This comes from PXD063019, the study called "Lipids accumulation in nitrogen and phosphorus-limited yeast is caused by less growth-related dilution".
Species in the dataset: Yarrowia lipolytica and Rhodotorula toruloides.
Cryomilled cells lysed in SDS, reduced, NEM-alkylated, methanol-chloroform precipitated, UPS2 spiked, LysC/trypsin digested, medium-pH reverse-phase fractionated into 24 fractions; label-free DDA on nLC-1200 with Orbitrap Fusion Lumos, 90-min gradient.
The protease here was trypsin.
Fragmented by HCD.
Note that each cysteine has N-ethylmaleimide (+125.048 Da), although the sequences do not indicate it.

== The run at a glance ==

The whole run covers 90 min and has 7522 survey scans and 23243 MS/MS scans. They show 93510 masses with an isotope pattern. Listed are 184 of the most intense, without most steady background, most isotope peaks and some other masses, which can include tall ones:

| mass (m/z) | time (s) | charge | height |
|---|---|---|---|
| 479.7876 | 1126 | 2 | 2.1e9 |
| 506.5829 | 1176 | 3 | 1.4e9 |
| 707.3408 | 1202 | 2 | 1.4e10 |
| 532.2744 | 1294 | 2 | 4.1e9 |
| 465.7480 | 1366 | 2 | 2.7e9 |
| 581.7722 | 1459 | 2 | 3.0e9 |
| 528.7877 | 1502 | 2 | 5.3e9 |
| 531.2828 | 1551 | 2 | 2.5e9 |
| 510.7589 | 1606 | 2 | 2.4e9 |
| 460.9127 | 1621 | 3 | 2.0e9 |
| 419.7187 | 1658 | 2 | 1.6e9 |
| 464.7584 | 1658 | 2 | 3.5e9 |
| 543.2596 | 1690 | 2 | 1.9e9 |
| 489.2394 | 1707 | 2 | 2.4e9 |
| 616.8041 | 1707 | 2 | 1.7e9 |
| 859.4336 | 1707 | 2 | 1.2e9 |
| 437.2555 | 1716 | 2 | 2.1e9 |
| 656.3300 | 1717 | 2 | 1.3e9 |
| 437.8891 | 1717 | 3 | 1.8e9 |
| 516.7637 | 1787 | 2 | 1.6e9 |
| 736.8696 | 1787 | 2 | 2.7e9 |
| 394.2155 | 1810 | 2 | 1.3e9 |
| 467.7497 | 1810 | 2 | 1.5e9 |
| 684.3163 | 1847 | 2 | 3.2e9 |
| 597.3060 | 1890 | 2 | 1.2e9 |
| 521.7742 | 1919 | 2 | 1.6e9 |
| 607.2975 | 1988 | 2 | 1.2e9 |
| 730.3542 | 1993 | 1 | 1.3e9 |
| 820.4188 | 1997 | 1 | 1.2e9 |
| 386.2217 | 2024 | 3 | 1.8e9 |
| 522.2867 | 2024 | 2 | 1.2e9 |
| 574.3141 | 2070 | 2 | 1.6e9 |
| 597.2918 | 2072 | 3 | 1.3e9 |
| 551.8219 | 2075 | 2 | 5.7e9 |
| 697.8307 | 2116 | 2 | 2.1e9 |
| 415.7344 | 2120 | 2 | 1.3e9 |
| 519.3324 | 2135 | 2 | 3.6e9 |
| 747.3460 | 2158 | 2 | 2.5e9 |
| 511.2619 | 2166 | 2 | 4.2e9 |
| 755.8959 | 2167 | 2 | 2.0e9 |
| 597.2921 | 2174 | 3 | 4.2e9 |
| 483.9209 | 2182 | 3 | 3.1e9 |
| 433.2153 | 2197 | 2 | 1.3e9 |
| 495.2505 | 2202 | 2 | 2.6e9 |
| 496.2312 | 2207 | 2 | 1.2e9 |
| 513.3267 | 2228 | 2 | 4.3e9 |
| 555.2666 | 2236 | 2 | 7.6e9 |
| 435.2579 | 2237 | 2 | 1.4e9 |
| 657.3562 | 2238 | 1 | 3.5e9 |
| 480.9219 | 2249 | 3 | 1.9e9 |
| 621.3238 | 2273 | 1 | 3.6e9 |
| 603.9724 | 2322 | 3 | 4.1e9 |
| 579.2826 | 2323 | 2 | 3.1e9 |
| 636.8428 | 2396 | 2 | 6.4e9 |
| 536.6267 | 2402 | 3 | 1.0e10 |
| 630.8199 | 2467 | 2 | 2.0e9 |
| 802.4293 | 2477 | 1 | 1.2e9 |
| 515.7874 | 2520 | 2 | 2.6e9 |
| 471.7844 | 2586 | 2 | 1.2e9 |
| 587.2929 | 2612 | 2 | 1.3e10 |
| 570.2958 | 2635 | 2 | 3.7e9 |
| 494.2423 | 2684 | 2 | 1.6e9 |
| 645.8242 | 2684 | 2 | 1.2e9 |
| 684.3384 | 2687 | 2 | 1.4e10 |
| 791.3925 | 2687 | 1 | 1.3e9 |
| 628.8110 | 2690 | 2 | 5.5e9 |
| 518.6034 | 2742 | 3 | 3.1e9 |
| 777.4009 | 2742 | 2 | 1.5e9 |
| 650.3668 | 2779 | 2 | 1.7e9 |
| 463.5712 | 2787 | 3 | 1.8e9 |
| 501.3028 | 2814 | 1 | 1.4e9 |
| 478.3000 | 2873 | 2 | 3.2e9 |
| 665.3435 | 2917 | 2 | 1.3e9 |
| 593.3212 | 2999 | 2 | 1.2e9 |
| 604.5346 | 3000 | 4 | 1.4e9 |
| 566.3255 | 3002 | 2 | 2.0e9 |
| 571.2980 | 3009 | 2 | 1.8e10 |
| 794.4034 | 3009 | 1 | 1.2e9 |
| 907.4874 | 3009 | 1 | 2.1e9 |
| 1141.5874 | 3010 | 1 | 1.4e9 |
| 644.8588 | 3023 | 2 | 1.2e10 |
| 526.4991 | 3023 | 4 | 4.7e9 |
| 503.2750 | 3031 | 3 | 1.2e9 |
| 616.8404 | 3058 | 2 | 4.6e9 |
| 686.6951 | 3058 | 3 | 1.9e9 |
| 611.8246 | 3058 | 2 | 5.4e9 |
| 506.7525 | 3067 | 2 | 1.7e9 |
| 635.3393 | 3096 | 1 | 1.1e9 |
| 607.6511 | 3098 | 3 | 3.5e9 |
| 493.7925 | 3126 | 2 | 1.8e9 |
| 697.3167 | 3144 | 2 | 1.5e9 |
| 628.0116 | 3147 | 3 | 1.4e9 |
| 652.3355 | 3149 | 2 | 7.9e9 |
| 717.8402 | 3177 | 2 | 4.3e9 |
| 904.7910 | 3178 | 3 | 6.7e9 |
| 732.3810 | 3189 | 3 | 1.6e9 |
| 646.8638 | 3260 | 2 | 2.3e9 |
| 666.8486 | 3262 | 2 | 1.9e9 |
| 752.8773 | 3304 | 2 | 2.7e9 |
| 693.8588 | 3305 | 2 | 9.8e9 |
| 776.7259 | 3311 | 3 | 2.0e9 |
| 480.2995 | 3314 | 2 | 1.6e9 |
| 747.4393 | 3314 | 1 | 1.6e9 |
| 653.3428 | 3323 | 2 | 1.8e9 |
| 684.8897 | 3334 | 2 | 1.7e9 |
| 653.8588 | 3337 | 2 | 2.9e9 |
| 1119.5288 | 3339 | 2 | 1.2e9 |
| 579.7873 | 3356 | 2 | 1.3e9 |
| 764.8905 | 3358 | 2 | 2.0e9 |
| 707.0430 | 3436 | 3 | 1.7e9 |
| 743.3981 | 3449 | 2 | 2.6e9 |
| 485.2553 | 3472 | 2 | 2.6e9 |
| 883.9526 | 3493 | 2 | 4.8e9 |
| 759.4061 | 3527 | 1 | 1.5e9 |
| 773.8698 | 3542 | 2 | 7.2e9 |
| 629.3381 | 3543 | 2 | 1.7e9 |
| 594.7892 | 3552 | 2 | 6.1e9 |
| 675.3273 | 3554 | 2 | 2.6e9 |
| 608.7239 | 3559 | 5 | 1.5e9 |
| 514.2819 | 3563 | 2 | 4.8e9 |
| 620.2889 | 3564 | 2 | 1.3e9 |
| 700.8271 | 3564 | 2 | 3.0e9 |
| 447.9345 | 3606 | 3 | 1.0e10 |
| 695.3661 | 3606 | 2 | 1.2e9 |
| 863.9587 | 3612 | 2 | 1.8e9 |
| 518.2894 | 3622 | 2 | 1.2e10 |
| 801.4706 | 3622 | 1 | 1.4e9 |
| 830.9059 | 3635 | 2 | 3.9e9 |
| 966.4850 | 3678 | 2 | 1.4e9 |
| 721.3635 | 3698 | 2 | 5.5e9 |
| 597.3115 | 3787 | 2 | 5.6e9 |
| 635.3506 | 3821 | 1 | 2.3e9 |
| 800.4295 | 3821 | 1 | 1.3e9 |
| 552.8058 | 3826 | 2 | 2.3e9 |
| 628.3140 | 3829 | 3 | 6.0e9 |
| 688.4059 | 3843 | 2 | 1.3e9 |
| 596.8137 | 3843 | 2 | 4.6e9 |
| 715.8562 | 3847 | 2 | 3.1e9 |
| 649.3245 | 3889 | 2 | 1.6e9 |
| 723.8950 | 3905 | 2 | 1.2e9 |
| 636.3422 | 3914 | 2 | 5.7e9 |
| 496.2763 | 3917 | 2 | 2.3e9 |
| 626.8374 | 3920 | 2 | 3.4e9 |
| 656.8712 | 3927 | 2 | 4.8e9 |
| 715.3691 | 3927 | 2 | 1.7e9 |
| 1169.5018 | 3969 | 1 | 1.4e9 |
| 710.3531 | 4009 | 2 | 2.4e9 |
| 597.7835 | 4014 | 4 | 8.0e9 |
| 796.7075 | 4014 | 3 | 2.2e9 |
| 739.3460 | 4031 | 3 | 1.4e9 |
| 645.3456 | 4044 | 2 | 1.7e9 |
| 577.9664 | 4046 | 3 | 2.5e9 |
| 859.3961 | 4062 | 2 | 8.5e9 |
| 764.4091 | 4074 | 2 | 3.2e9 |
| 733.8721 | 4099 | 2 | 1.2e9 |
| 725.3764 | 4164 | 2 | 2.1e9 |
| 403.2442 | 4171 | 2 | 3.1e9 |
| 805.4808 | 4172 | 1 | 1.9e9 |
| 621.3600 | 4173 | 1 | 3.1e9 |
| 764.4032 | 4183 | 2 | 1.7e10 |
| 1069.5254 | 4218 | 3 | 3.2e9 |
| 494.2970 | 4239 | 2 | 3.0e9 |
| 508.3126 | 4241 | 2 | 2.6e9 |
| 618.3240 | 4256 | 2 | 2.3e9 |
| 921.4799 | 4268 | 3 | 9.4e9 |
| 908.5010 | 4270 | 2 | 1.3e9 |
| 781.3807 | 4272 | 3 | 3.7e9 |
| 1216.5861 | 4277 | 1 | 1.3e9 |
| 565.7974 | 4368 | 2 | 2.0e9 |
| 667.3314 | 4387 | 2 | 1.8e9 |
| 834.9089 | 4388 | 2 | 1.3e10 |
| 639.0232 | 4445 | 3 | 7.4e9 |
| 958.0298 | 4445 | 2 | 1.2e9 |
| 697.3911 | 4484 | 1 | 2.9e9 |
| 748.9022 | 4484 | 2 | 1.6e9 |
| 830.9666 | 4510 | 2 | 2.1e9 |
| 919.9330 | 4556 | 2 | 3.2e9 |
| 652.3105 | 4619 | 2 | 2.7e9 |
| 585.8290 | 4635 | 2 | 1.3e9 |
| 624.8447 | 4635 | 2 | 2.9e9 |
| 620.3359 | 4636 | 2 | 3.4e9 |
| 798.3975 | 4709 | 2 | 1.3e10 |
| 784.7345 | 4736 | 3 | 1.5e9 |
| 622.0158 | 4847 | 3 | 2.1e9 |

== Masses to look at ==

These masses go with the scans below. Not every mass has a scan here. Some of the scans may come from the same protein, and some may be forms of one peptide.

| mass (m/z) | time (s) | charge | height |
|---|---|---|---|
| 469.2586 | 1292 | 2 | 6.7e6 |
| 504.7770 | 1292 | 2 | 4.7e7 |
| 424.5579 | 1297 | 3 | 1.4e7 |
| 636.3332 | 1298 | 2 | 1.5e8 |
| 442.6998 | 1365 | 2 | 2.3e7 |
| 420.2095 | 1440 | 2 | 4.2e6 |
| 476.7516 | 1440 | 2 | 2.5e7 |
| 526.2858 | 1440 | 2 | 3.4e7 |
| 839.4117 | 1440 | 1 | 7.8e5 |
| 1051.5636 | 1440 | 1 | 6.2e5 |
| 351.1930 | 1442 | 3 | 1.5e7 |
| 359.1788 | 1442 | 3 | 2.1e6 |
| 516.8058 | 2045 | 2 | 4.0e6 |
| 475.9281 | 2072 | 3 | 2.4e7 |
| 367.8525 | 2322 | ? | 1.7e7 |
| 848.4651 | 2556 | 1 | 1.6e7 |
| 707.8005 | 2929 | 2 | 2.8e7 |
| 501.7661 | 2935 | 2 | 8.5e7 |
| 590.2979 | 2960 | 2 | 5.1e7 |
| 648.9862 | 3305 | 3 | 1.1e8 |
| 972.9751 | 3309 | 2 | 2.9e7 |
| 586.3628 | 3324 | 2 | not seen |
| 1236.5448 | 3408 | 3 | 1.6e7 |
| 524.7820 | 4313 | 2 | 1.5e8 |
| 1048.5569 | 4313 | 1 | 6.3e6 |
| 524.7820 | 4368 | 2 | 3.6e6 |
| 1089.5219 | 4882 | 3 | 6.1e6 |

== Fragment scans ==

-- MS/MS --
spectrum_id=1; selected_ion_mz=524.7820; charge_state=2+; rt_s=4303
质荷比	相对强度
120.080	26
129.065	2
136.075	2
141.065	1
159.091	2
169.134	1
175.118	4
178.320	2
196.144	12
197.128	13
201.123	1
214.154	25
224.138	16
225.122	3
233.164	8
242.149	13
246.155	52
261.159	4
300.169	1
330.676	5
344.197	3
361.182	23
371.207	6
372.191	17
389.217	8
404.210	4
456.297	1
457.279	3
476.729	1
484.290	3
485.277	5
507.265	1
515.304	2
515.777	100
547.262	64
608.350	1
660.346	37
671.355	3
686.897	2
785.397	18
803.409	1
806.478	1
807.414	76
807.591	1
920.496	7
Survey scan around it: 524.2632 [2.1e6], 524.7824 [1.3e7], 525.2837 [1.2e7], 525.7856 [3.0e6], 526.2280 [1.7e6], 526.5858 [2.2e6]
What it could be:
1. QLFLWDAR: 99%
Identified fragments:
* 120.08 = imm F
* 159.09 = imm W
* 175.12 = y1
* 214.15 = a2
* 224.14 = b2-H2O
* 225.12 = b2-NH3
* 233.16 = internal LF-CO
* 242.15 = b2
* 246.16 = y2
* 261.16 = internal LF
* 300.17 = internal LW
* 330.68 = y5++
* 361.18 = y3
* 371.21 = b3-H2O
* 372.19 = b3-NH3
* 389.22 = b3
* 404.21 = y6++
* 484.29 = b4-H2O
* 485.28 = b4-NH3
* 515.78 = p-H2O++
* 547.26 = y4
* 660.35 = y5
* 671.36 = b5-NH3
* 785.40 = b6-H2O
* 803.41 = b6
* 807.41 = y6
* 920.50 = y7

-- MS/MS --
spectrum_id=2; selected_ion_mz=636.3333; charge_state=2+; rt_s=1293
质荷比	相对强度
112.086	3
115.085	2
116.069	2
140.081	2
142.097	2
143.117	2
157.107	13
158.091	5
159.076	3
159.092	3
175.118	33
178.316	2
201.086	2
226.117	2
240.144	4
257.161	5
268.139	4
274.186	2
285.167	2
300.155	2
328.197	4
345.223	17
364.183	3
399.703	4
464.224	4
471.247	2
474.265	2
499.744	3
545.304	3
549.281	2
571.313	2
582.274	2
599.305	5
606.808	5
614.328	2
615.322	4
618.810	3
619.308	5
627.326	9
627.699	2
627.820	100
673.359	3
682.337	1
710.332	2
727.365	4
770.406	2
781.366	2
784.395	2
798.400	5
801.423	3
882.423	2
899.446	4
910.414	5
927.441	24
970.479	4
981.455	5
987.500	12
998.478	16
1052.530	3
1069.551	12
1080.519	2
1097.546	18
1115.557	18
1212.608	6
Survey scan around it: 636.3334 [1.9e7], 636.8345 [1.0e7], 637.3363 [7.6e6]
What it could be:
1. RQWQQAEAVR: 99%
Identified fragments:
* 112.09 = imm R-NH3
* 157.11 = y1-H2O
* 158.09 = y1-NH3
* 159.09 = imm W
* 175.12 = y1
* 201.09 = internal AE
* 257.16 = y2-NH3
* 268.14 = b2-NH3
* 274.19 = y2
* 285.17 = b2
* 300.16 = internal EAV
* 328.20 = y3-NH3
* 345.22 = y3
* 364.18 = b5++
* 399.70 = b6++
* 464.22 = b7++
* 471.25 = b3
* 474.27 = y4
* 499.74 = b8++
* 545.30 = y5
* 549.28 = b9++
* 571.31 = a4
* 582.27 = b4-NH3
* 599.31 = b4
* 627.33 = p-H2O++
* 627.82 = p-NH3++
* 673.36 = y6
* 710.33 = b5-NH3
* 727.37 = b5
* 770.41 = a6
* 781.37 = b6-NH3
* 784.40 = y7-NH3
* 798.40 = b6
* 801.42 = y7
* 899.45 = a7
* 910.41 = b7-NH3
* 927.44 = b7
* 970.48 = y8-NH3
* 981.46 = b8-NH3
* 987.50 = y8
* 998.48 = b8
* 1069.55 = a9
* 1080.52 = b9-NH3
* 1097.55 = b9
* 1115.56 = y9

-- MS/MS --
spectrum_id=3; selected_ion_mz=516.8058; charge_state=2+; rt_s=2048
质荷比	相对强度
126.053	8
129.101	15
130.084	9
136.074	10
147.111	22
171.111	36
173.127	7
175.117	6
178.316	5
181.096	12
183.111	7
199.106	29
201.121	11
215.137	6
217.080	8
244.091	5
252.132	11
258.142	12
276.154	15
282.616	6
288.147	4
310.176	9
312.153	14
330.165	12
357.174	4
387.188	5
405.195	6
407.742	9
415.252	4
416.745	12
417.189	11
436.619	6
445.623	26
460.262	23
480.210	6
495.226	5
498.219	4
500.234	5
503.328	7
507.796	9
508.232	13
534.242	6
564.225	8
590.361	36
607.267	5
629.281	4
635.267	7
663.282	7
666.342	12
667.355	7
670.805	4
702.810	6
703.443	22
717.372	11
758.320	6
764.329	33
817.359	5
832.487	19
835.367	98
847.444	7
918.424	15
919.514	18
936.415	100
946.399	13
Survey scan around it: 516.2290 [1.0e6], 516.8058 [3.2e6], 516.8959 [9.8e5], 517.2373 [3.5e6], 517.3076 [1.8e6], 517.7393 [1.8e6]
What it could be: unassigned

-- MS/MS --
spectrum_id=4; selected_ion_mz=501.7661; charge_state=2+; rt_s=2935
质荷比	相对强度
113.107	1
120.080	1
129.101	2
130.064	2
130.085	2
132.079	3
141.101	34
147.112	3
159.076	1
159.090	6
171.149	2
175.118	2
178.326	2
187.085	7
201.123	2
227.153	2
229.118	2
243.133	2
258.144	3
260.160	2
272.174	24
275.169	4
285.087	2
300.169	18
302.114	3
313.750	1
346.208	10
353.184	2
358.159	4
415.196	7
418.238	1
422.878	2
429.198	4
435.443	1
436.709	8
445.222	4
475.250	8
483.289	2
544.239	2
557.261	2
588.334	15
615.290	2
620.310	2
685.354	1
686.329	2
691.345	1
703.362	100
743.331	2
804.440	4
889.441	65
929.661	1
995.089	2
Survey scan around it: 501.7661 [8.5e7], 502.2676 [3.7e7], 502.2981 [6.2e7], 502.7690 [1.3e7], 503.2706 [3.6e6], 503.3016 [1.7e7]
What it could be:
1. IWDLEAQK: 99%
Identified fragments:
* 129.10 = y1-H2O
* 130.09 = y1-NH3
* 147.11 = y1
* 159.09 = imm W
* 201.12 = internal DL-CO
* 229.12 = internal DL
* 243.13 = internal LE
* 258.14 = y2-NH3
* 272.17 = a2
* 275.17 = y2
* 300.17 = b2
* 302.11 = internal WD
* 346.21 = y3
* 358.16 = internal DLE
* 415.20 = b3
* 429.20 = internal DLEA
* 436.71 = y7-NH3++
* 445.22 = y7++
* 475.25 = y4
* 544.24 = internal WDLE
* 588.33 = y5
* 685.35 = y6-H2O
* 686.33 = y6-NH3
* 703.36 = y6
* 889.44 = y7

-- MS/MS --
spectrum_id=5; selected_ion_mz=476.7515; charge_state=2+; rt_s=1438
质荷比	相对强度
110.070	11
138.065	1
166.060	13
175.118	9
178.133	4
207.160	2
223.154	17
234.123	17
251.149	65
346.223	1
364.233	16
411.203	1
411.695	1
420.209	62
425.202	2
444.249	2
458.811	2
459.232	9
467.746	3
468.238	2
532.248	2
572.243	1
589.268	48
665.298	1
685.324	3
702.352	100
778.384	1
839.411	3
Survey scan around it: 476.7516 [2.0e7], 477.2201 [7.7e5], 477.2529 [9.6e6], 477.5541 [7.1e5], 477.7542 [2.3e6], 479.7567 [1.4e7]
What it could be:
1. LHLGNQDR: 99%
Identified fragments:
* 110.07 = imm H
* 175.12 = y1
* 223.15 = a2
* 251.15 = b2
* 346.22 = b3-H2O
* 364.23 = b3
* 411.20 = y7-H2O++
* 411.70 = y7-NH3++
* 420.21 = y7++
* 467.75 = p-H2O++
* 468.24 = p-NH3++
* 532.25 = y4
* 572.24 = y5-NH3
* 589.27 = y5
* 685.32 = y6-NH3
* 702.35 = y6
* 778.38 = b7
* 839.41 = y7

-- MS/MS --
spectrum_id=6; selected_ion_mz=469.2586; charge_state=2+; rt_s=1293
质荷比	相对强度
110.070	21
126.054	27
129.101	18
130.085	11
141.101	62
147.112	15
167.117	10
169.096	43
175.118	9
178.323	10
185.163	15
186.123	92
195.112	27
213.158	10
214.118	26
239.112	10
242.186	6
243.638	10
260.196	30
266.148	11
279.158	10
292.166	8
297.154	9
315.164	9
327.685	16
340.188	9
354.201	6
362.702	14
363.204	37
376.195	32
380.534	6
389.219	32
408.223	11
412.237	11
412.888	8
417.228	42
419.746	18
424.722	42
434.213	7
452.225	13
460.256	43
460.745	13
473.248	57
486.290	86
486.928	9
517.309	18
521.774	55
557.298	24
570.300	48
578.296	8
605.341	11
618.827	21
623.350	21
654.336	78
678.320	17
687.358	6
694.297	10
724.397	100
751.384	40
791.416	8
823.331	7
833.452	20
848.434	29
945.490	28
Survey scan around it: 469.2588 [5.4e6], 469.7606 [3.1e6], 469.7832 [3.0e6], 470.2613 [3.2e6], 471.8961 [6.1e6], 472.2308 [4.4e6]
What it could be:
1. NVTHPELK: 99%
Identified fragments:
* 110.07 = imm H
* 129.10 = y1-H2O
* 130.09 = y1-NH3
* 147.11 = y1
* 186.12 = a2
* 214.12 = b2
* 242.19 = y2-H2O
* 260.20 = y2
* 297.15 = b3-H2O
* 315.16 = b3
* 340.19 = internal PEL
* 362.70 = y6++
* 412.24 = y7++
* 434.21 = b4-H2O
* 452.23 = b4
* 460.26 = p-H2O++
* 460.75 = p-NH3++
* 486.29 = y4
* 605.34 = y5-H2O
* 623.35 = y5
* 678.32 = b6
* 724.40 = y6

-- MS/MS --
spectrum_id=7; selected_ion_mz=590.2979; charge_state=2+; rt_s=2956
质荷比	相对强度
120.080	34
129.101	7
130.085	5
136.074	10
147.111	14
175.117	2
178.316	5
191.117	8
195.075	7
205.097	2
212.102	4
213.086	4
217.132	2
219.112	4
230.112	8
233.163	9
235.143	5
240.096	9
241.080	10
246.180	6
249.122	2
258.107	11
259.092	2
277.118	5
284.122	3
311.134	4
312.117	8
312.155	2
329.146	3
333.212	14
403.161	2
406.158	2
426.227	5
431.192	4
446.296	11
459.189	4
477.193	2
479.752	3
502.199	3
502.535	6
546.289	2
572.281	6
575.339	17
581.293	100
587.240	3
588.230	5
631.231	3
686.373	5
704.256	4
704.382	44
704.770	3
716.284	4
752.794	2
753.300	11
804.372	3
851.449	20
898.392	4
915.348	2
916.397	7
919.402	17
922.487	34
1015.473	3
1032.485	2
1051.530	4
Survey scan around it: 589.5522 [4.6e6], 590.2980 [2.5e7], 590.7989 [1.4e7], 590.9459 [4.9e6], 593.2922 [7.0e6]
What it could be:
1. QEAFEELSVK: 99%
Identified fragments:
* 120.08 = imm F
* 129.10 = y1-H2O
* 130.09 = y1-NH3
* 147.11 = y1
* 191.12 = internal AF-CO
* 219.11 = internal AF
* 230.11 = a2
* 240.10 = b2-H2O
* 241.08 = b2-NH3
* 246.18 = y2
* 249.12 = internal FE-CO
* 258.11 = b2
* 259.09 = internal EE
* 277.12 = internal FE
* 311.13 = b3-H2O
* 312.12 = b3-NH3
* 329.15 = b3
* 333.21 = y3
* 406.16 = internal FEE
* 426.23 = y7++
* 446.30 = y4
* 459.19 = b4-NH3
* 575.34 = y5
* 581.29 = p-H2O++
* 587.24 = b5-H2O
* 588.23 = b5-NH3
* 686.37 = y6-H2O
* 704.38 = y6
* 716.28 = b6-H2O
* 851.45 = y7
* 916.40 = b8-H2O
* 922.49 = y8
* 1015.47 = b9-H2O
* 1051.53 = y9

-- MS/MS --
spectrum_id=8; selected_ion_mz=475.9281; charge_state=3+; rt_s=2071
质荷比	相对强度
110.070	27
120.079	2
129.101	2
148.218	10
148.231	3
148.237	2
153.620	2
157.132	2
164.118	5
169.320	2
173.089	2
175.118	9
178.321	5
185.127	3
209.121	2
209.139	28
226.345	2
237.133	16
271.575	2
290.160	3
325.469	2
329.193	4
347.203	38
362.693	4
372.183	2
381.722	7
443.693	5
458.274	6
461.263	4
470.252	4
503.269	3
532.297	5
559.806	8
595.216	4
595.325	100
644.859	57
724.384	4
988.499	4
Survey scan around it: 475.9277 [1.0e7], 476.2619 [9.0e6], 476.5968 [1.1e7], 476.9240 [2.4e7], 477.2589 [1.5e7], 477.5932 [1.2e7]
What it could be:
1. HVALNENVAFRR: 98%
Identified fragments:
* 110.07 = imm H
* 120.08 = imm F
* 157.13 = internal AL-CO
* 175.12 = y1
* 185.13 = internal AL
* 209.14 = a2
* 237.13 = b2
* 290.16 = b3-H2O
* 381.72 = y6++
* 461.26 = y3-NH3
* 470.25 = p-NH3+++
* 503.27 = y8++
* 532.30 = y4-NH3
* 559.81 = y9++
* 595.33 = y10++
* 644.86 = y11++
* 988.50 = y8-NH3

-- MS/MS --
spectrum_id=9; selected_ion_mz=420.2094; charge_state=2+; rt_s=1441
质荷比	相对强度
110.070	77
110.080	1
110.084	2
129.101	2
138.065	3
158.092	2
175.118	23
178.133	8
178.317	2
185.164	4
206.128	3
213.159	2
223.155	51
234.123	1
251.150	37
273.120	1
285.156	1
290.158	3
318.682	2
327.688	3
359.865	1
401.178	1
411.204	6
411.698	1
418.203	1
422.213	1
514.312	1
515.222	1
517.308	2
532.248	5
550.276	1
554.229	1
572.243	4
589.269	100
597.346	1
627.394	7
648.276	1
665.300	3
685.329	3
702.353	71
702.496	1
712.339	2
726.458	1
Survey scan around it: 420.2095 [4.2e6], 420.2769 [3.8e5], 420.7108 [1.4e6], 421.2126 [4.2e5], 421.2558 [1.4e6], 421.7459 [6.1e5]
Against scan 5, this peptide measures about 113.08 Da lighter. The two peak together, so the shorter may have broken off the longer in the ion source. Recurring here: that scan's y1, y4, y5 and y6. Moved by the same mass: that scan's b3 to 251.15 (b2 here), b7 to 665.30 (b6 here).
What it could be:
1. HLGNQDR: 99%
Identified fragments:
* 110.07 = imm H
* 158.09 = y1-NH3
* 175.12 = y1
* 223.16 = a2
* 251.15 = b2
* 273.12 = y2-NH3
* 285.16 = internal LGN
* 290.16 = b3-H2O
* 401.18 = y3-NH3
* 411.20 = p-H2O++
* 411.70 = p-NH3++
* 418.20 = y3
* 422.21 = b4
* 515.22 = y4-NH3
* 532.25 = y4
* 550.28 = b5
* 572.24 = y5-NH3
* 589.27 = y5
* 648.28 = b6-NH3
* 665.30 = b6
* 685.33 = y6-NH3
* 702.35 = y6

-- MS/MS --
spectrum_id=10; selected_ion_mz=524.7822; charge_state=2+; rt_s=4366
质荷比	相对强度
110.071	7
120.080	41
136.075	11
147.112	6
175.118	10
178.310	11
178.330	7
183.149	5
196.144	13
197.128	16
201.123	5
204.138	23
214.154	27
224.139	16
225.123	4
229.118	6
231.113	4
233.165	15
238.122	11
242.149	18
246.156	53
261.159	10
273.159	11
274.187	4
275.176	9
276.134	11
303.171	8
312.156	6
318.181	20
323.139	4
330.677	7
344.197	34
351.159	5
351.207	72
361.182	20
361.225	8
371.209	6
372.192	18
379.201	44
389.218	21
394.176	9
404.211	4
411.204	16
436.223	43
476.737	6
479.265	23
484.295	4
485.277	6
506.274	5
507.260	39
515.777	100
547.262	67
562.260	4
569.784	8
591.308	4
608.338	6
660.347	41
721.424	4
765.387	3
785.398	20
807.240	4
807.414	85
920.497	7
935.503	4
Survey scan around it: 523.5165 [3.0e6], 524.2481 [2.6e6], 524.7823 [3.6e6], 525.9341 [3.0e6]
Same precursor as scan 1. The peaks in common include that scan's y2, y3, y4, y5, y5++, y6, y6++ and y7.
What it could be:
1. QLFLWDAR: 99%
Identified fragments:
* 120.08 = imm F
* 175.12 = y1
* 214.15 = a2
* 224.14 = b2-H2O
* 225.12 = b2-NH3
* 233.17 = internal LF-CO
* 242.15 = b2
* 246.16 = y2
* 261.16 = internal LF
* 330.68 = y5++
* 361.18 = y3
* 361.23 = a3
* 371.21 = b3-H2O
* 372.19 = b3-NH3
* 389.22 = b3
* 404.21 = y6++
* 484.30 = b4-H2O
* 485.28 = b4-NH3
* 515.78 = p-H2O++
* 547.26 = y4
* 660.35 = y5
* 785.40 = b6-H2O
* 807.41 = y6
* 920.50 = y7

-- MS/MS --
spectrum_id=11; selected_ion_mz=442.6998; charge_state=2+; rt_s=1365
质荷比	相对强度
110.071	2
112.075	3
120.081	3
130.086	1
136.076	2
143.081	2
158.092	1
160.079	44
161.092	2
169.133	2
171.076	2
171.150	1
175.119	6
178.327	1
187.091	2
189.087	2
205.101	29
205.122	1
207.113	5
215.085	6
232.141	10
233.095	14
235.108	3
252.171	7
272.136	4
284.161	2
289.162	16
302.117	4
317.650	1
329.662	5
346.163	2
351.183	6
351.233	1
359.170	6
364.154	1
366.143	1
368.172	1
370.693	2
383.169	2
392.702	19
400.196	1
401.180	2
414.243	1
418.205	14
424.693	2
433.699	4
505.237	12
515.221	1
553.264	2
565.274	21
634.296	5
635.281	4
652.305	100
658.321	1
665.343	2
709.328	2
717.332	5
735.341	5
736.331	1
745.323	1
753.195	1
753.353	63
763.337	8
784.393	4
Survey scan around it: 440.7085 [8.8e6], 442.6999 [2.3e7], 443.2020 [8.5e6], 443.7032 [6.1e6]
What it could be:
1. MTSFENR: 99%
Identified fragments:
* 120.08 = imm F
* 158.09 = y1-NH3
* 161.09 = internal TS-CO
* 171.08 = internal TS-H2O
* 175.12 = y1
* 189.09 = internal TS
* 205.10 = a2
* 207.11 = internal SF-CO
* 215.09 = b2-H2O
* 233.10 = b2
* 235.11 = internal SF
* 272.14 = y2-NH3
* 289.16 = y2
* 302.12 = b3-H2O
* 317.65 = y5-H2O++
* 368.17 = y6-H2O++
* 400.20 = y3-H2O
* 401.18 = y3-NH3
* 418.21 = y3
* 433.70 = p-H2O++
* 565.27 = y4
* 634.30 = y5-H2O
* 635.28 = y5-NH3
* 652.31 = y5
* 735.34 = y6-H2O
* 736.33 = y6-NH3
* 753.35 = y6

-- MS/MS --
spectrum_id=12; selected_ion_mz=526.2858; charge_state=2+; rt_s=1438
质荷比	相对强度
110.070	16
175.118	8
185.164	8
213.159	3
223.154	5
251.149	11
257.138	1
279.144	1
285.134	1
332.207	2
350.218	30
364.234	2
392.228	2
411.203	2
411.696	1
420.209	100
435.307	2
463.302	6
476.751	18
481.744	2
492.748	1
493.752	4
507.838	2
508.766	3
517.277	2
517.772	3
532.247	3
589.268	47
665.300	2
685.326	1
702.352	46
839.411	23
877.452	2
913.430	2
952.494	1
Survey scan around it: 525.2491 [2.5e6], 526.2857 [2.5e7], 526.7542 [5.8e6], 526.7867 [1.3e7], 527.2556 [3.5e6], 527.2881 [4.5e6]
Against scan 5, this peptide measures about 99.07 Da heavier. The two peak together, so the shorter may have broken off the longer in the ion source. Shared peaks include scan 5's y1, y4, y5, y6, y7 and y7++. Moved by the same mass: that scan's b2 to 350.22 (b3 here), b3 to 463.30 (b4 here), b7 to 877.45 (b8 here).
What it could be:
1. VLHLGNQDR: 99%
Identified fragments:
* 110.07 = imm H
* 175.12 = y1
* 185.16 = a2
* 213.16 = b2
* 223.15 = internal LH-CO
* 251.15 = internal LH
* 332.21 = b3-H2O
* 350.22 = b3
* 364.23 = internal LHL
* 411.20 = y7-H2O++
* 411.70 = y7-NH3++
* 420.21 = y7++
* 435.31 = a4
* 463.30 = b4
* 476.75 = y8++
* 517.28 = p-H2O++
* 517.77 = p-NH3++
* 532.25 = y4
* 589.27 = y5
* 685.33 = y6-NH3
* 702.35 = y6
* 839.41 = y7
* 877.45 = b8
* 952.49 = y8

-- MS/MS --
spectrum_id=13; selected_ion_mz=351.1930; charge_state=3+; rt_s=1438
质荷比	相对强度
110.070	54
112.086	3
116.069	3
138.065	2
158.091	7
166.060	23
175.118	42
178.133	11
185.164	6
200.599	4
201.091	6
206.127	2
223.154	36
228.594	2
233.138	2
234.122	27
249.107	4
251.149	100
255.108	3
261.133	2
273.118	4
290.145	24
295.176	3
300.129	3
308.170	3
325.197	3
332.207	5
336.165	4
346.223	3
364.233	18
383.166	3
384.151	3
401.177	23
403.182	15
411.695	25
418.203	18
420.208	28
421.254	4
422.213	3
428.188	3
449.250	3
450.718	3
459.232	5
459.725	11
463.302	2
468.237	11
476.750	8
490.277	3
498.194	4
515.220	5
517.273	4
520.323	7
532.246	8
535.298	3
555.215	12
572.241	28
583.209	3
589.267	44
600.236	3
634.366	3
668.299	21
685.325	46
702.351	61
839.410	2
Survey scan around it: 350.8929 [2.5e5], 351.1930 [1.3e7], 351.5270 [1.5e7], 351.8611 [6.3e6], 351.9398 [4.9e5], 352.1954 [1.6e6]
The same neutral mass as scan 12, in a different charge state and at about the same time. Shared peaks include scan 12's b4, y1, y4, y5, y6, y7, y7++ and y8++.
What it could be:
1. VLHLGNQDR: 99%
Identified fragments:
* 110.07 = imm H
* 112.09 = imm R-NH3
* 158.09 = y1-NH3
* 175.12 = y1
* 185.16 = a2
* 200.60 = y3-H2O++
* 201.09 = y3-NH3++
* 223.15 = internal LH-CO
* 251.15 = internal LH
* 273.12 = y2-NH3
* 290.15 = y2
* 300.13 = internal GNQ
* 308.17 = internal HLG
* 332.21 = b3-H2O
* 364.23 = internal LHL
* 401.18 = y3-NH3
* 411.70 = y7-NH3++
* 418.20 = y3
* 420.21 = y7++
* 421.25 = internal LHLG
* 422.21 = internal HLGN
* 463.30 = b4
* 468.24 = y8-NH3++
* 476.75 = y8++
* 515.22 = y4-NH3
* 520.32 = b5
* 532.25 = y4
* 572.24 = y5-NH3
* 589.27 = y5
* 634.37 = b6
* 685.33 = y6-NH3
* 702.35 = y6
* 839.41 = y7

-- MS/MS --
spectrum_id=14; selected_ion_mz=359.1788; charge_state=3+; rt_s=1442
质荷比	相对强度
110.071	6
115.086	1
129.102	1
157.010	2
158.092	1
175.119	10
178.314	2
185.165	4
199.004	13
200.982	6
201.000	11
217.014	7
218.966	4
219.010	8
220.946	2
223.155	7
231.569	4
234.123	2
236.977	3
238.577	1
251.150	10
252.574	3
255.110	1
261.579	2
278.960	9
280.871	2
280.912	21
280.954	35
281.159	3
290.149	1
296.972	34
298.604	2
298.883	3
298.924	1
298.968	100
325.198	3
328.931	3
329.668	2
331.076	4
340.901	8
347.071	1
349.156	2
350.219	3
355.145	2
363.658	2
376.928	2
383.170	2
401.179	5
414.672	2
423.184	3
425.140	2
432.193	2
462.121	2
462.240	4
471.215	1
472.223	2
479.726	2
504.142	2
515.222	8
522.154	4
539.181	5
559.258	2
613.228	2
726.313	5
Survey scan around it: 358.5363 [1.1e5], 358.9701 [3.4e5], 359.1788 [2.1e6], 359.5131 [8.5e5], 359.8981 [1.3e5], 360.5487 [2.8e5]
What it could be: no reliable match

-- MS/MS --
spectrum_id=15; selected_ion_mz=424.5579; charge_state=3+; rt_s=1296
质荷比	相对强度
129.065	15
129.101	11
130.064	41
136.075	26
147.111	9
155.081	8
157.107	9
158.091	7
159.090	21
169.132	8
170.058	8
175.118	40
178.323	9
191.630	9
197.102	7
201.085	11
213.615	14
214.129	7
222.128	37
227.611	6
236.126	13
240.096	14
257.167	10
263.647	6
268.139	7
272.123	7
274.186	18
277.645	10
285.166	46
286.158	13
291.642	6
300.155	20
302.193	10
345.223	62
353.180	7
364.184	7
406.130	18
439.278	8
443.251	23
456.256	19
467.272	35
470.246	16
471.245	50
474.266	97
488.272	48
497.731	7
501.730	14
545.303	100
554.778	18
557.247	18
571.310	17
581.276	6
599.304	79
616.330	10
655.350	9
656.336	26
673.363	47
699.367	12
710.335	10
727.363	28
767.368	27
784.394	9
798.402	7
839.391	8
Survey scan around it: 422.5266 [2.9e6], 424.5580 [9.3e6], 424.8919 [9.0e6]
The same neutral mass as scan 2, in a different charge state and at about the same time. The peaks in common include scan 2's b5++, b6, y1, y2, y3, y4, y5 and y6.
What it could be:
1. RQWQQAEAVR: 99%
Identified fragments:
* 157.11 = y1-H2O
* 158.09 = y1-NH3
* 159.09 = imm W
* 175.12 = y1
* 201.09 = internal AE
* 227.61 = b3-NH3++
* 236.13 = b3++
* 268.14 = b2-NH3
* 272.12 = internal AEA
* 274.19 = y2
* 285.17 = b2
* 291.64 = b4-NH3++
* 300.16 = b4++
* 345.22 = y3
* 364.18 = b5++
* 443.25 = a3
* 456.26 = y4-H2O
* 471.25 = b3
* 474.27 = y4
* 545.30 = y5
* 571.31 = a4
* 599.30 = b4
* 655.35 = y6-H2O
* 656.34 = y6-NH3
* 673.36 = y6
* 699.37 = a5
* 710.34 = b5-NH3
* 727.36 = b5
* 784.39 = y7-NH3
* 798.40 = b6

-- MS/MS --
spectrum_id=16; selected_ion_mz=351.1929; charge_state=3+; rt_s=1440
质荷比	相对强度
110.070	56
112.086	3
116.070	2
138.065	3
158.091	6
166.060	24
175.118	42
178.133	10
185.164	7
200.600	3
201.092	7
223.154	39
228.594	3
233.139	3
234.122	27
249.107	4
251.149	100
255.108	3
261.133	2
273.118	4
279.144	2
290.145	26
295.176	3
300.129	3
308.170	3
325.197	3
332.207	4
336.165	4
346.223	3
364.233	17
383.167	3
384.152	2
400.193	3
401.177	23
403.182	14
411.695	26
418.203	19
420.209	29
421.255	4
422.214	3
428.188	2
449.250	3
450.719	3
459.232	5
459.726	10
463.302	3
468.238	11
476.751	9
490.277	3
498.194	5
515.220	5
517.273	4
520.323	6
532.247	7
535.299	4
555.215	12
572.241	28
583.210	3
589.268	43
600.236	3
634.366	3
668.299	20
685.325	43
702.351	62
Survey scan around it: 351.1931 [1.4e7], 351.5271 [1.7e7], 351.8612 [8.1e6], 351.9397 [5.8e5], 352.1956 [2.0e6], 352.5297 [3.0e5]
The same neutral mass as scan 12, in a different charge state and at about the same time. The peaks in common include scan 12's b4, y1, y4, y5, y6, y7++ and y8++.
What it could be:
1. VLHLGNQDR: 99%
Identified fragments:
* 110.07 = imm H
* 112.09 = imm R-NH3
* 158.09 = y1-NH3
* 175.12 = y1
* 185.16 = a2
* 200.60 = y3-H2O++
* 201.09 = y3-NH3++
* 223.15 = internal LH-CO
* 251.15 = internal LH
* 273.12 = y2-NH3
* 290.15 = y2
* 300.13 = internal GNQ
* 308.17 = internal HLG
* 332.21 = b3-H2O
* 364.23 = internal LHL
* 400.19 = y3-H2O
* 401.18 = y3-NH3
* 411.70 = y7-NH3++
* 418.20 = y3
* 420.21 = y7++
* 421.26 = internal LHLG
* 422.21 = internal HLGN
* 463.30 = b4
* 468.24 = y8-NH3++
* 476.75 = y8++
* 515.22 = y4-NH3
* 520.32 = b5
* 532.25 = y4
* 572.24 = y5-NH3
* 589.27 = y5
* 634.37 = b6
* 685.33 = y6-NH3
* 702.35 = y6

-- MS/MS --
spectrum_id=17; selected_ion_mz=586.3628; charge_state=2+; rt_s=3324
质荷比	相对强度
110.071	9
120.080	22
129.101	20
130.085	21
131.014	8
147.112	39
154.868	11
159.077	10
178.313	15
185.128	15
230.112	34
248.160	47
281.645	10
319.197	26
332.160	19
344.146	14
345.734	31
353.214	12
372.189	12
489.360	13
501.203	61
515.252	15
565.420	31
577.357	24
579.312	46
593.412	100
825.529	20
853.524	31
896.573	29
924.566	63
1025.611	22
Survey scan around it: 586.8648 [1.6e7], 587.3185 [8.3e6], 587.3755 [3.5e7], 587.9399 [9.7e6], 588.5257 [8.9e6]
What it could be:
1. RLLPIPYATK: 90%
Identified fragments:
* 129.10 = y1-H2O
* 130.09 = y1-NH3
* 147.11 = y1
* 248.16 = y2
* 281.65 = y5-NH3++
* 319.20 = y3
* 332.16 = internal PYA
* 345.73 = b6++
* 565.42 = a5
* 577.36 = p-H2O++
* 579.31 = y5
* 593.41 = b5
* 825.53 = a7
* 853.52 = b7
* 896.57 = a8
* 924.57 = b8
* 1025.61 = b9

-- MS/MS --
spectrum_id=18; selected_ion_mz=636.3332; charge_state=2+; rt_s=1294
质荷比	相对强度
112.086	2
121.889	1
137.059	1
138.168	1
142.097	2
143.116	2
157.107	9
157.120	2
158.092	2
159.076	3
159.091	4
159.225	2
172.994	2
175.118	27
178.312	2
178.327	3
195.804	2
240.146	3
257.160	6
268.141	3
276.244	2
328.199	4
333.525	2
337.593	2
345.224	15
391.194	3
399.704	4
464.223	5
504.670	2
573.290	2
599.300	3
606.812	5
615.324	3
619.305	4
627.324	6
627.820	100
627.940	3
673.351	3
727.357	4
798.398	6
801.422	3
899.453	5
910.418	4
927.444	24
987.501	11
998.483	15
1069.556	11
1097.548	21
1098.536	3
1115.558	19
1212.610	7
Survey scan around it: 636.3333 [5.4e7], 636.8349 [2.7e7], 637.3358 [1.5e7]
Same neutral mass as scan 15, in a different charge state and at about the same time. Shared peaks include scan 15's b4, b5, b6, y1, y3 and y6.
What it could be:
1. RQWQQAEAVR: 99%
Identified fragments:
* 112.09 = imm R-NH3
* 157.11 = y1-H2O
* 158.09 = y1-NH3
* 159.09 = imm W
* 175.12 = y1
* 257.16 = y2-NH3
* 268.14 = b2-NH3
* 328.20 = y3-NH3
* 345.22 = y3
* 391.19 = b6-NH3++
* 399.70 = b6++
* 464.22 = b7++
* 599.30 = b4
* 627.32 = p-H2O++
* 627.82 = p-NH3++
* 673.35 = y6
* 727.36 = b5
* 798.40 = b6
* 801.42 = y7
* 910.42 = b7-NH3
* 927.44 = b7
* 987.50 = y8
* 998.48 = b8
* 1069.56 = a9
* 1097.55 = b9
* 1098.54 = y9-NH3
* 1115.56 = y9

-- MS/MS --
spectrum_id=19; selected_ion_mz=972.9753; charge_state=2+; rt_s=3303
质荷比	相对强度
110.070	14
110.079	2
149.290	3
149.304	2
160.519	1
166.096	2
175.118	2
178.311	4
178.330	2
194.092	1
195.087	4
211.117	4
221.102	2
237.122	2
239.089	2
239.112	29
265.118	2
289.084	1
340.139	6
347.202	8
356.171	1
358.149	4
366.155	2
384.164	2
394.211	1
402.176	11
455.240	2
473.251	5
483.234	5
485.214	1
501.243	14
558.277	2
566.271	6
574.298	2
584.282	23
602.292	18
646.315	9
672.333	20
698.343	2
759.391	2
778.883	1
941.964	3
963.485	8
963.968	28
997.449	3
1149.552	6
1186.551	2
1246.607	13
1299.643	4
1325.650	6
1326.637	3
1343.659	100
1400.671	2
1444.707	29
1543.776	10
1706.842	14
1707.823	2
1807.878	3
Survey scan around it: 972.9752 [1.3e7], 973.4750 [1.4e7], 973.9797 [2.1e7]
What it could be:
1. HTYVTPPGEGFLPSDTAR: 99%
Identified fragments:
* 110.07 = imm H
* 175.12 = y1
* 211.12 = a2
* 221.10 = b2-H2O
* 237.12 = internal TY-CO
* 239.11 = b2
* 265.12 = internal TY
* 347.20 = y3
* 384.16 = b3-H2O
* 402.18 = b3
* 473.25 = a4
* 483.23 = b4-H2O
* 501.24 = b4
* 566.27 = y11-H2O++
* 574.30 = a5
* 584.28 = b5-H2O
* 602.29 = b5
* 646.32 = y6
* 672.33 = y13++
* 759.39 = y7
* 963.49 = y9
* 963.97 = p-H2O++
* 1149.55 = y11
* 1186.55 = b11
* 1246.61 = y12
* 1299.64 = b12
* 1325.65 = y13-H2O
* 1326.64 = y13-NH3
* 1343.66 = y13
* 1444.71 = y14
* 1543.78 = y15
* 1706.84 = y16
* 1807.88 = y17

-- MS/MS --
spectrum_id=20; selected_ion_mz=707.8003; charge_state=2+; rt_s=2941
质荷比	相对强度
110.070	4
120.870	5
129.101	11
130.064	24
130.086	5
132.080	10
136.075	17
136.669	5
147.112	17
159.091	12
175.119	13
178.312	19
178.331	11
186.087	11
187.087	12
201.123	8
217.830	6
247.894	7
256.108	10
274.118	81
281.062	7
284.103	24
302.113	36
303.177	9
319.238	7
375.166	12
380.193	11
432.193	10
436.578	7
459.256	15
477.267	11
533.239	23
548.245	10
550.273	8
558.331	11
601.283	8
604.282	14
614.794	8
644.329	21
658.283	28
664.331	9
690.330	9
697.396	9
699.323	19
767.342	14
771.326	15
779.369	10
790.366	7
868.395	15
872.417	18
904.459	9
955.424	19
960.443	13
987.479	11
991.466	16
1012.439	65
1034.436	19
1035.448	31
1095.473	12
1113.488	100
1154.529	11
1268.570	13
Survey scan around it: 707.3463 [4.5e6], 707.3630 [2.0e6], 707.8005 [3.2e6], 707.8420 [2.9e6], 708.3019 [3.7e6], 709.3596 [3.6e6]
What it could be:
1. DWTGSTYATGCK: 99%
Identified fragments:
* 129.10 = y1-H2O
* 130.09 = y1-NH3
* 136.08 = imm Y
* 147.11 = y1
* 159.09 = imm W
* 274.12 = a2
* 284.10 = b2-H2O
* 302.11 = b2
* 375.17 = y2
* 432.19 = y3
* 533.24 = y4
* 548.25 = y10-H2O++
* 604.28 = y5
* 767.34 = y6
* 868.40 = y7
* 955.42 = y8
* 1012.44 = y9
* 1095.47 = y10-H2O
* 1113.49 = y10

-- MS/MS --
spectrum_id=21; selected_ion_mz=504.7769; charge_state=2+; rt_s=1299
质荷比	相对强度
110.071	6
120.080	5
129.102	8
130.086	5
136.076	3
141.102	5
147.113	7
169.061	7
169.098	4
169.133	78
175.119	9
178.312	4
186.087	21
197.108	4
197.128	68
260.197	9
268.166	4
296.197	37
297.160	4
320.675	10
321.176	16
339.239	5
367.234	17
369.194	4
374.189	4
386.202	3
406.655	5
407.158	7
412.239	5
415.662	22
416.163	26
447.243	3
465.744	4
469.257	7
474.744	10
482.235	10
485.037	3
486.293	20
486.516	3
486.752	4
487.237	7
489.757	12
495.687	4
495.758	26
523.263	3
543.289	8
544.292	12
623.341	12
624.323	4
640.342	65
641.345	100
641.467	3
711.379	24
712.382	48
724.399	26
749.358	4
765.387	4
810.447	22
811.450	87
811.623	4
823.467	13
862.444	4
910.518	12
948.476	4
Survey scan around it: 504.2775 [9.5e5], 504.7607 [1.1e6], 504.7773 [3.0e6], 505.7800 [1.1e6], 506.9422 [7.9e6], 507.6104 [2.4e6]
Relative to scan 6, the neutral mass is about 71.04 Da heavier. The two peak together, so the shorter may have broken off the longer in the ion source. Shared peaks include scan 6's y1, y2, y4, y6 and y7++. Moved by the same mass: scan 6's b3 to 386.20 (b4 here), b4 to 523.26 (b5 here), b6 to 749.36 (b7 here).
What it could be:
1. ANVTHPELK: 99%
Identified fragments:
* 110.07 = imm H
* 129.10 = y1-H2O
* 130.09 = y1-NH3
* 147.11 = y1
* 169.06 = b2-NH3
* 186.09 = b2
* 260.20 = y2
* 386.20 = b4
* 412.24 = y7++
* 469.26 = y8++
* 486.29 = y4
* 523.26 = b5
* 724.40 = y6
* 749.36 = b7
* 823.47 = y7
* 862.44 = b8

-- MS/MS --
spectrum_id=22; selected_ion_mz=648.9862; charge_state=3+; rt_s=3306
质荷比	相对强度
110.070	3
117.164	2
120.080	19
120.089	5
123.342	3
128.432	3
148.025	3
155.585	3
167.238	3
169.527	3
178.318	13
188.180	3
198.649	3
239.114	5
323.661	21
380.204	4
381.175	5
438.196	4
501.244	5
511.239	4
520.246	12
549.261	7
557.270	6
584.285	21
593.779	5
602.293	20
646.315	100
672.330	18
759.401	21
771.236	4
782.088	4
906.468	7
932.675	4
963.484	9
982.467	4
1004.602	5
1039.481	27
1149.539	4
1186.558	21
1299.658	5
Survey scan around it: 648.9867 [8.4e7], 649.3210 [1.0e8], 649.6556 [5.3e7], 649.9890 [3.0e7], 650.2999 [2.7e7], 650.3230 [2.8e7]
The same neutral mass as scan 19, in a different charge state and at about the same time. Recurring here: scan 19's b4, b5, b11, y6, y7, y9, y11 and y13++.
What it could be:
1. HTYVTPPGEGFLPSDTAR: 99%
Identified fragments:
* 110.07 = imm H
* 120.08 = imm F
* 239.11 = b2
* 323.66 = y6++
* 380.20 = y7++
* 381.18 = internal PPGE
* 438.20 = internal PPGEG
* 501.24 = b4
* 511.24 = b10-H2O++
* 520.25 = b10++
* 549.26 = y5
* 584.29 = b5-H2O
* 593.78 = b11++
* 602.29 = b5
* 646.32 = y6
* 672.33 = y13++
* 759.40 = y7
* 906.47 = y8
* 963.48 = y9
* 982.47 = b9
* 1039.48 = b10
* 1149.54 = y11
* 1186.56 = b11

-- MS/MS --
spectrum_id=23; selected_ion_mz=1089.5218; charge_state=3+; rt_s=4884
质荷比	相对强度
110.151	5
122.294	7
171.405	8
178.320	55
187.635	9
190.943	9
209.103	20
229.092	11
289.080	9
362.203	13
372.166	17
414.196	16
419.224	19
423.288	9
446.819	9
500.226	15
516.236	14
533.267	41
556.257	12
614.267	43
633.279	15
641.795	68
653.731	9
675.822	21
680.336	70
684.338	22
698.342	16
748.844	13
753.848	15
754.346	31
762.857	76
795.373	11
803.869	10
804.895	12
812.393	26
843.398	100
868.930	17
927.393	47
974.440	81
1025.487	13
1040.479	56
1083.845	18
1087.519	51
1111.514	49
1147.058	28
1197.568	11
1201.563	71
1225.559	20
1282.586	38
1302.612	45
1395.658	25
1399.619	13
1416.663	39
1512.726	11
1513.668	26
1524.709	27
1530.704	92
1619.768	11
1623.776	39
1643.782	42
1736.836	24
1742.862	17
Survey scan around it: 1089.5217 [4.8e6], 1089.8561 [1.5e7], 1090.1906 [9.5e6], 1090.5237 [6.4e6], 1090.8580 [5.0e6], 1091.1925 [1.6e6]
What it could be:
1. AHYQNPSELANGLEVINNTNLMYFNGSQK: 99%
Identified fragments:
* 209.10 = b2
* 229.09 = internal NN
* 362.20 = y3
* 372.17 = b3
* 414.20 = internal NGLE
* 419.22 = y4
* 500.23 = b4
* 516.24 = y5-NH3
* 533.27 = y5
* 556.26 = b10++
* 614.27 = b5
* 633.28 = b12-NH3++
* 641.80 = b12++
* 680.34 = y6
* 698.34 = b13++
* 753.85 = b14-H2O++
* 754.35 = b14-NH3++
* 762.86 = b14++
* 803.87 = b15-NH3++
* 812.39 = b15++
* 843.40 = y7
* 868.93 = b16++
* 927.39 = b8
* 974.44 = y8
* 1040.48 = b9
* 1083.85 = p-NH3+++
* 1087.52 = y9
* 1111.51 = b10
* 1147.06 = b21++
* 1197.57 = a11
* 1201.56 = y10
* 1225.56 = b11
* 1282.59 = b12
* 1302.61 = y11
* 1395.66 = b13
* 1399.62 = y12-NH3
* 1416.66 = y12
* 1513.67 = y13-NH3
* 1524.71 = b14
* 1530.70 = y13
* 1623.78 = b15
* 1643.78 = y14
* 1742.86 = y15

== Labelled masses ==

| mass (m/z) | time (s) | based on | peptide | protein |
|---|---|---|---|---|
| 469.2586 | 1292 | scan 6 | NVTHPELK | Ribosome biogenesis protein NSA2 homolog (A0A511KC60) |
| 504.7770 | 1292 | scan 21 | ANVTHPELK | Ribosome biogenesis protein NSA2 homolog (A0A511KC60) |
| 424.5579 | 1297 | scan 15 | RQWQQAEAVR | BY PROTMAP: gi|647399608|emb|CDR44506.1| RHTO0S09e05138g1_1 [Rhodosporidium toruloides] (A0A0K3CM68) |
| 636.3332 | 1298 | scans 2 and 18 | RQWQQAEAVR | BY PROTMAP: gi|647399608|emb|CDR44506.1| RHTO0S09e05138g1_1 [Rhodosporidium toruloides] (A0A0K3CM68) |
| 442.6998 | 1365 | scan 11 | MTSFENR | BY PROTMAP: gi|647399608|emb|CDR44506.1| RHTO0S09e05138g1_1 [Rhodosporidium toruloides] (A0A0K3CM68) |
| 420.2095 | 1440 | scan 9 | HLGNQDR | Coronin (A0A0K3C4W7) |
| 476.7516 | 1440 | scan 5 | LHLGNQDR | Coronin (A0A0K3C4W7) |
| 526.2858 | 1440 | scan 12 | VLHLGNQDR | Coronin (A0A0K3C4W7) |
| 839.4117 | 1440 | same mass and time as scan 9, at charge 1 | HLGNQDR | Coronin (A0A0K3C4W7) |
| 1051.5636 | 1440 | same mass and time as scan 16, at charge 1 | VLHLGNQDR | Coronin (A0A0K3C4W7) |
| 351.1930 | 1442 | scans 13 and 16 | VLHLGNQDR | Coronin (A0A0K3C4W7) |
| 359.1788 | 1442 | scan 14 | unlabelled | - |
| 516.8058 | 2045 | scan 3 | unlabelled | - |
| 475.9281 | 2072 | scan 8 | HVALNENVAFRR | BY PROTMAP: gi|647399608|emb|CDR44506.1| RHTO0S09e05138g1_1 [Rhodosporidium toruloides] (A0A0K3CM68) |
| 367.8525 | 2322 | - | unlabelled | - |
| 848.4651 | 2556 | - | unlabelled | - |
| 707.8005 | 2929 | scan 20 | DWTGSTYATGCK | Coronin (A0A0K3C4W7) |
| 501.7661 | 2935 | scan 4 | IWDLEAQK | Coronin (A0A0K3C4W7) |
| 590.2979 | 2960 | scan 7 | QEAFEELSVK | BY PROTMAP: gi|647399608|emb|CDR44506.1| RHTO0S09e05138g1_1 [Rhodosporidium toruloides] (A0A0K3CM68) |
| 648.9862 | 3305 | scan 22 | HTYVTPPGEGFLPSDTAR | N(6)-L-threonylcarbamoyladenine synthase (A0A0K3CI45) |
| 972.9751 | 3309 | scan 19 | HTYVTPPGEGFLPSDTAR | N(6)-L-threonylcarbamoyladenine synthase (A0A0K3CI45) |
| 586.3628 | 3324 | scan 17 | RLLPIPYATK | N(6)-L-threonylcarbamoyladenine synthase (A0A0K3CI45) |
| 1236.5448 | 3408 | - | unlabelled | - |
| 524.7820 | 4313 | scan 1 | QLFLWDAR | Coronin (A0A0K3C4W7) |
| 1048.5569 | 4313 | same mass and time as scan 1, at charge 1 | QLFLWDAR | Coronin (A0A0K3C4W7) |
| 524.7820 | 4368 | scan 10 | QLFLWDAR | Coronin (A0A0K3C4W7) |
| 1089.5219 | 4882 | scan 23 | AHYQNPSELANGLEVINNTNLMYFNGSQK | BY PROTMAP: gi|647399608|emb|CDR44506.1| RHTO0S09e05138g1_1 [Rhodosporidium toruloides] (A0A0K3CM68) |

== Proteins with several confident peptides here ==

- Scans 1, 4, 5, 9, 10, 12, 13, 16 and 20: 6 peptides of Coronin (FGENESH: predicted gene_1.555, A0A0K3C4W7). These scans cover residues 164-171, 189-200, 230-238 and 251-258 of its 525 residues.
- Scans 2, 7, 8, 11, 15, 18 and 23: 5 peptides of BY PROTMAP: gi|647399608|emb|CDR44506.1| RHTO0S09e05138g1_1 [Rhodosporidium toruloides] (FGENESH: predicted gene_11.134, A0A0K3CM68). These scans cover residues 1734-1745, 2346-2352, 2938-2966, 3130-3139 and 3500-3509 of its 3720 residues.
- Scans 6 and 21: 2 peptides of Ribosome biogenesis protein NSA2 homolog (Rt10032_c04g1974, A0A511KC60). These scans cover residues 184-192 of its 263 residues.
- Scans 17, 19 and 22: 2 peptides of N(6)-L-threonylcarbamoyladenine synthase (FGENESH: predicted gene_5.292, A0A0K3CI45). These scans cover residues 66-83 and 225-234 of its 448 residues.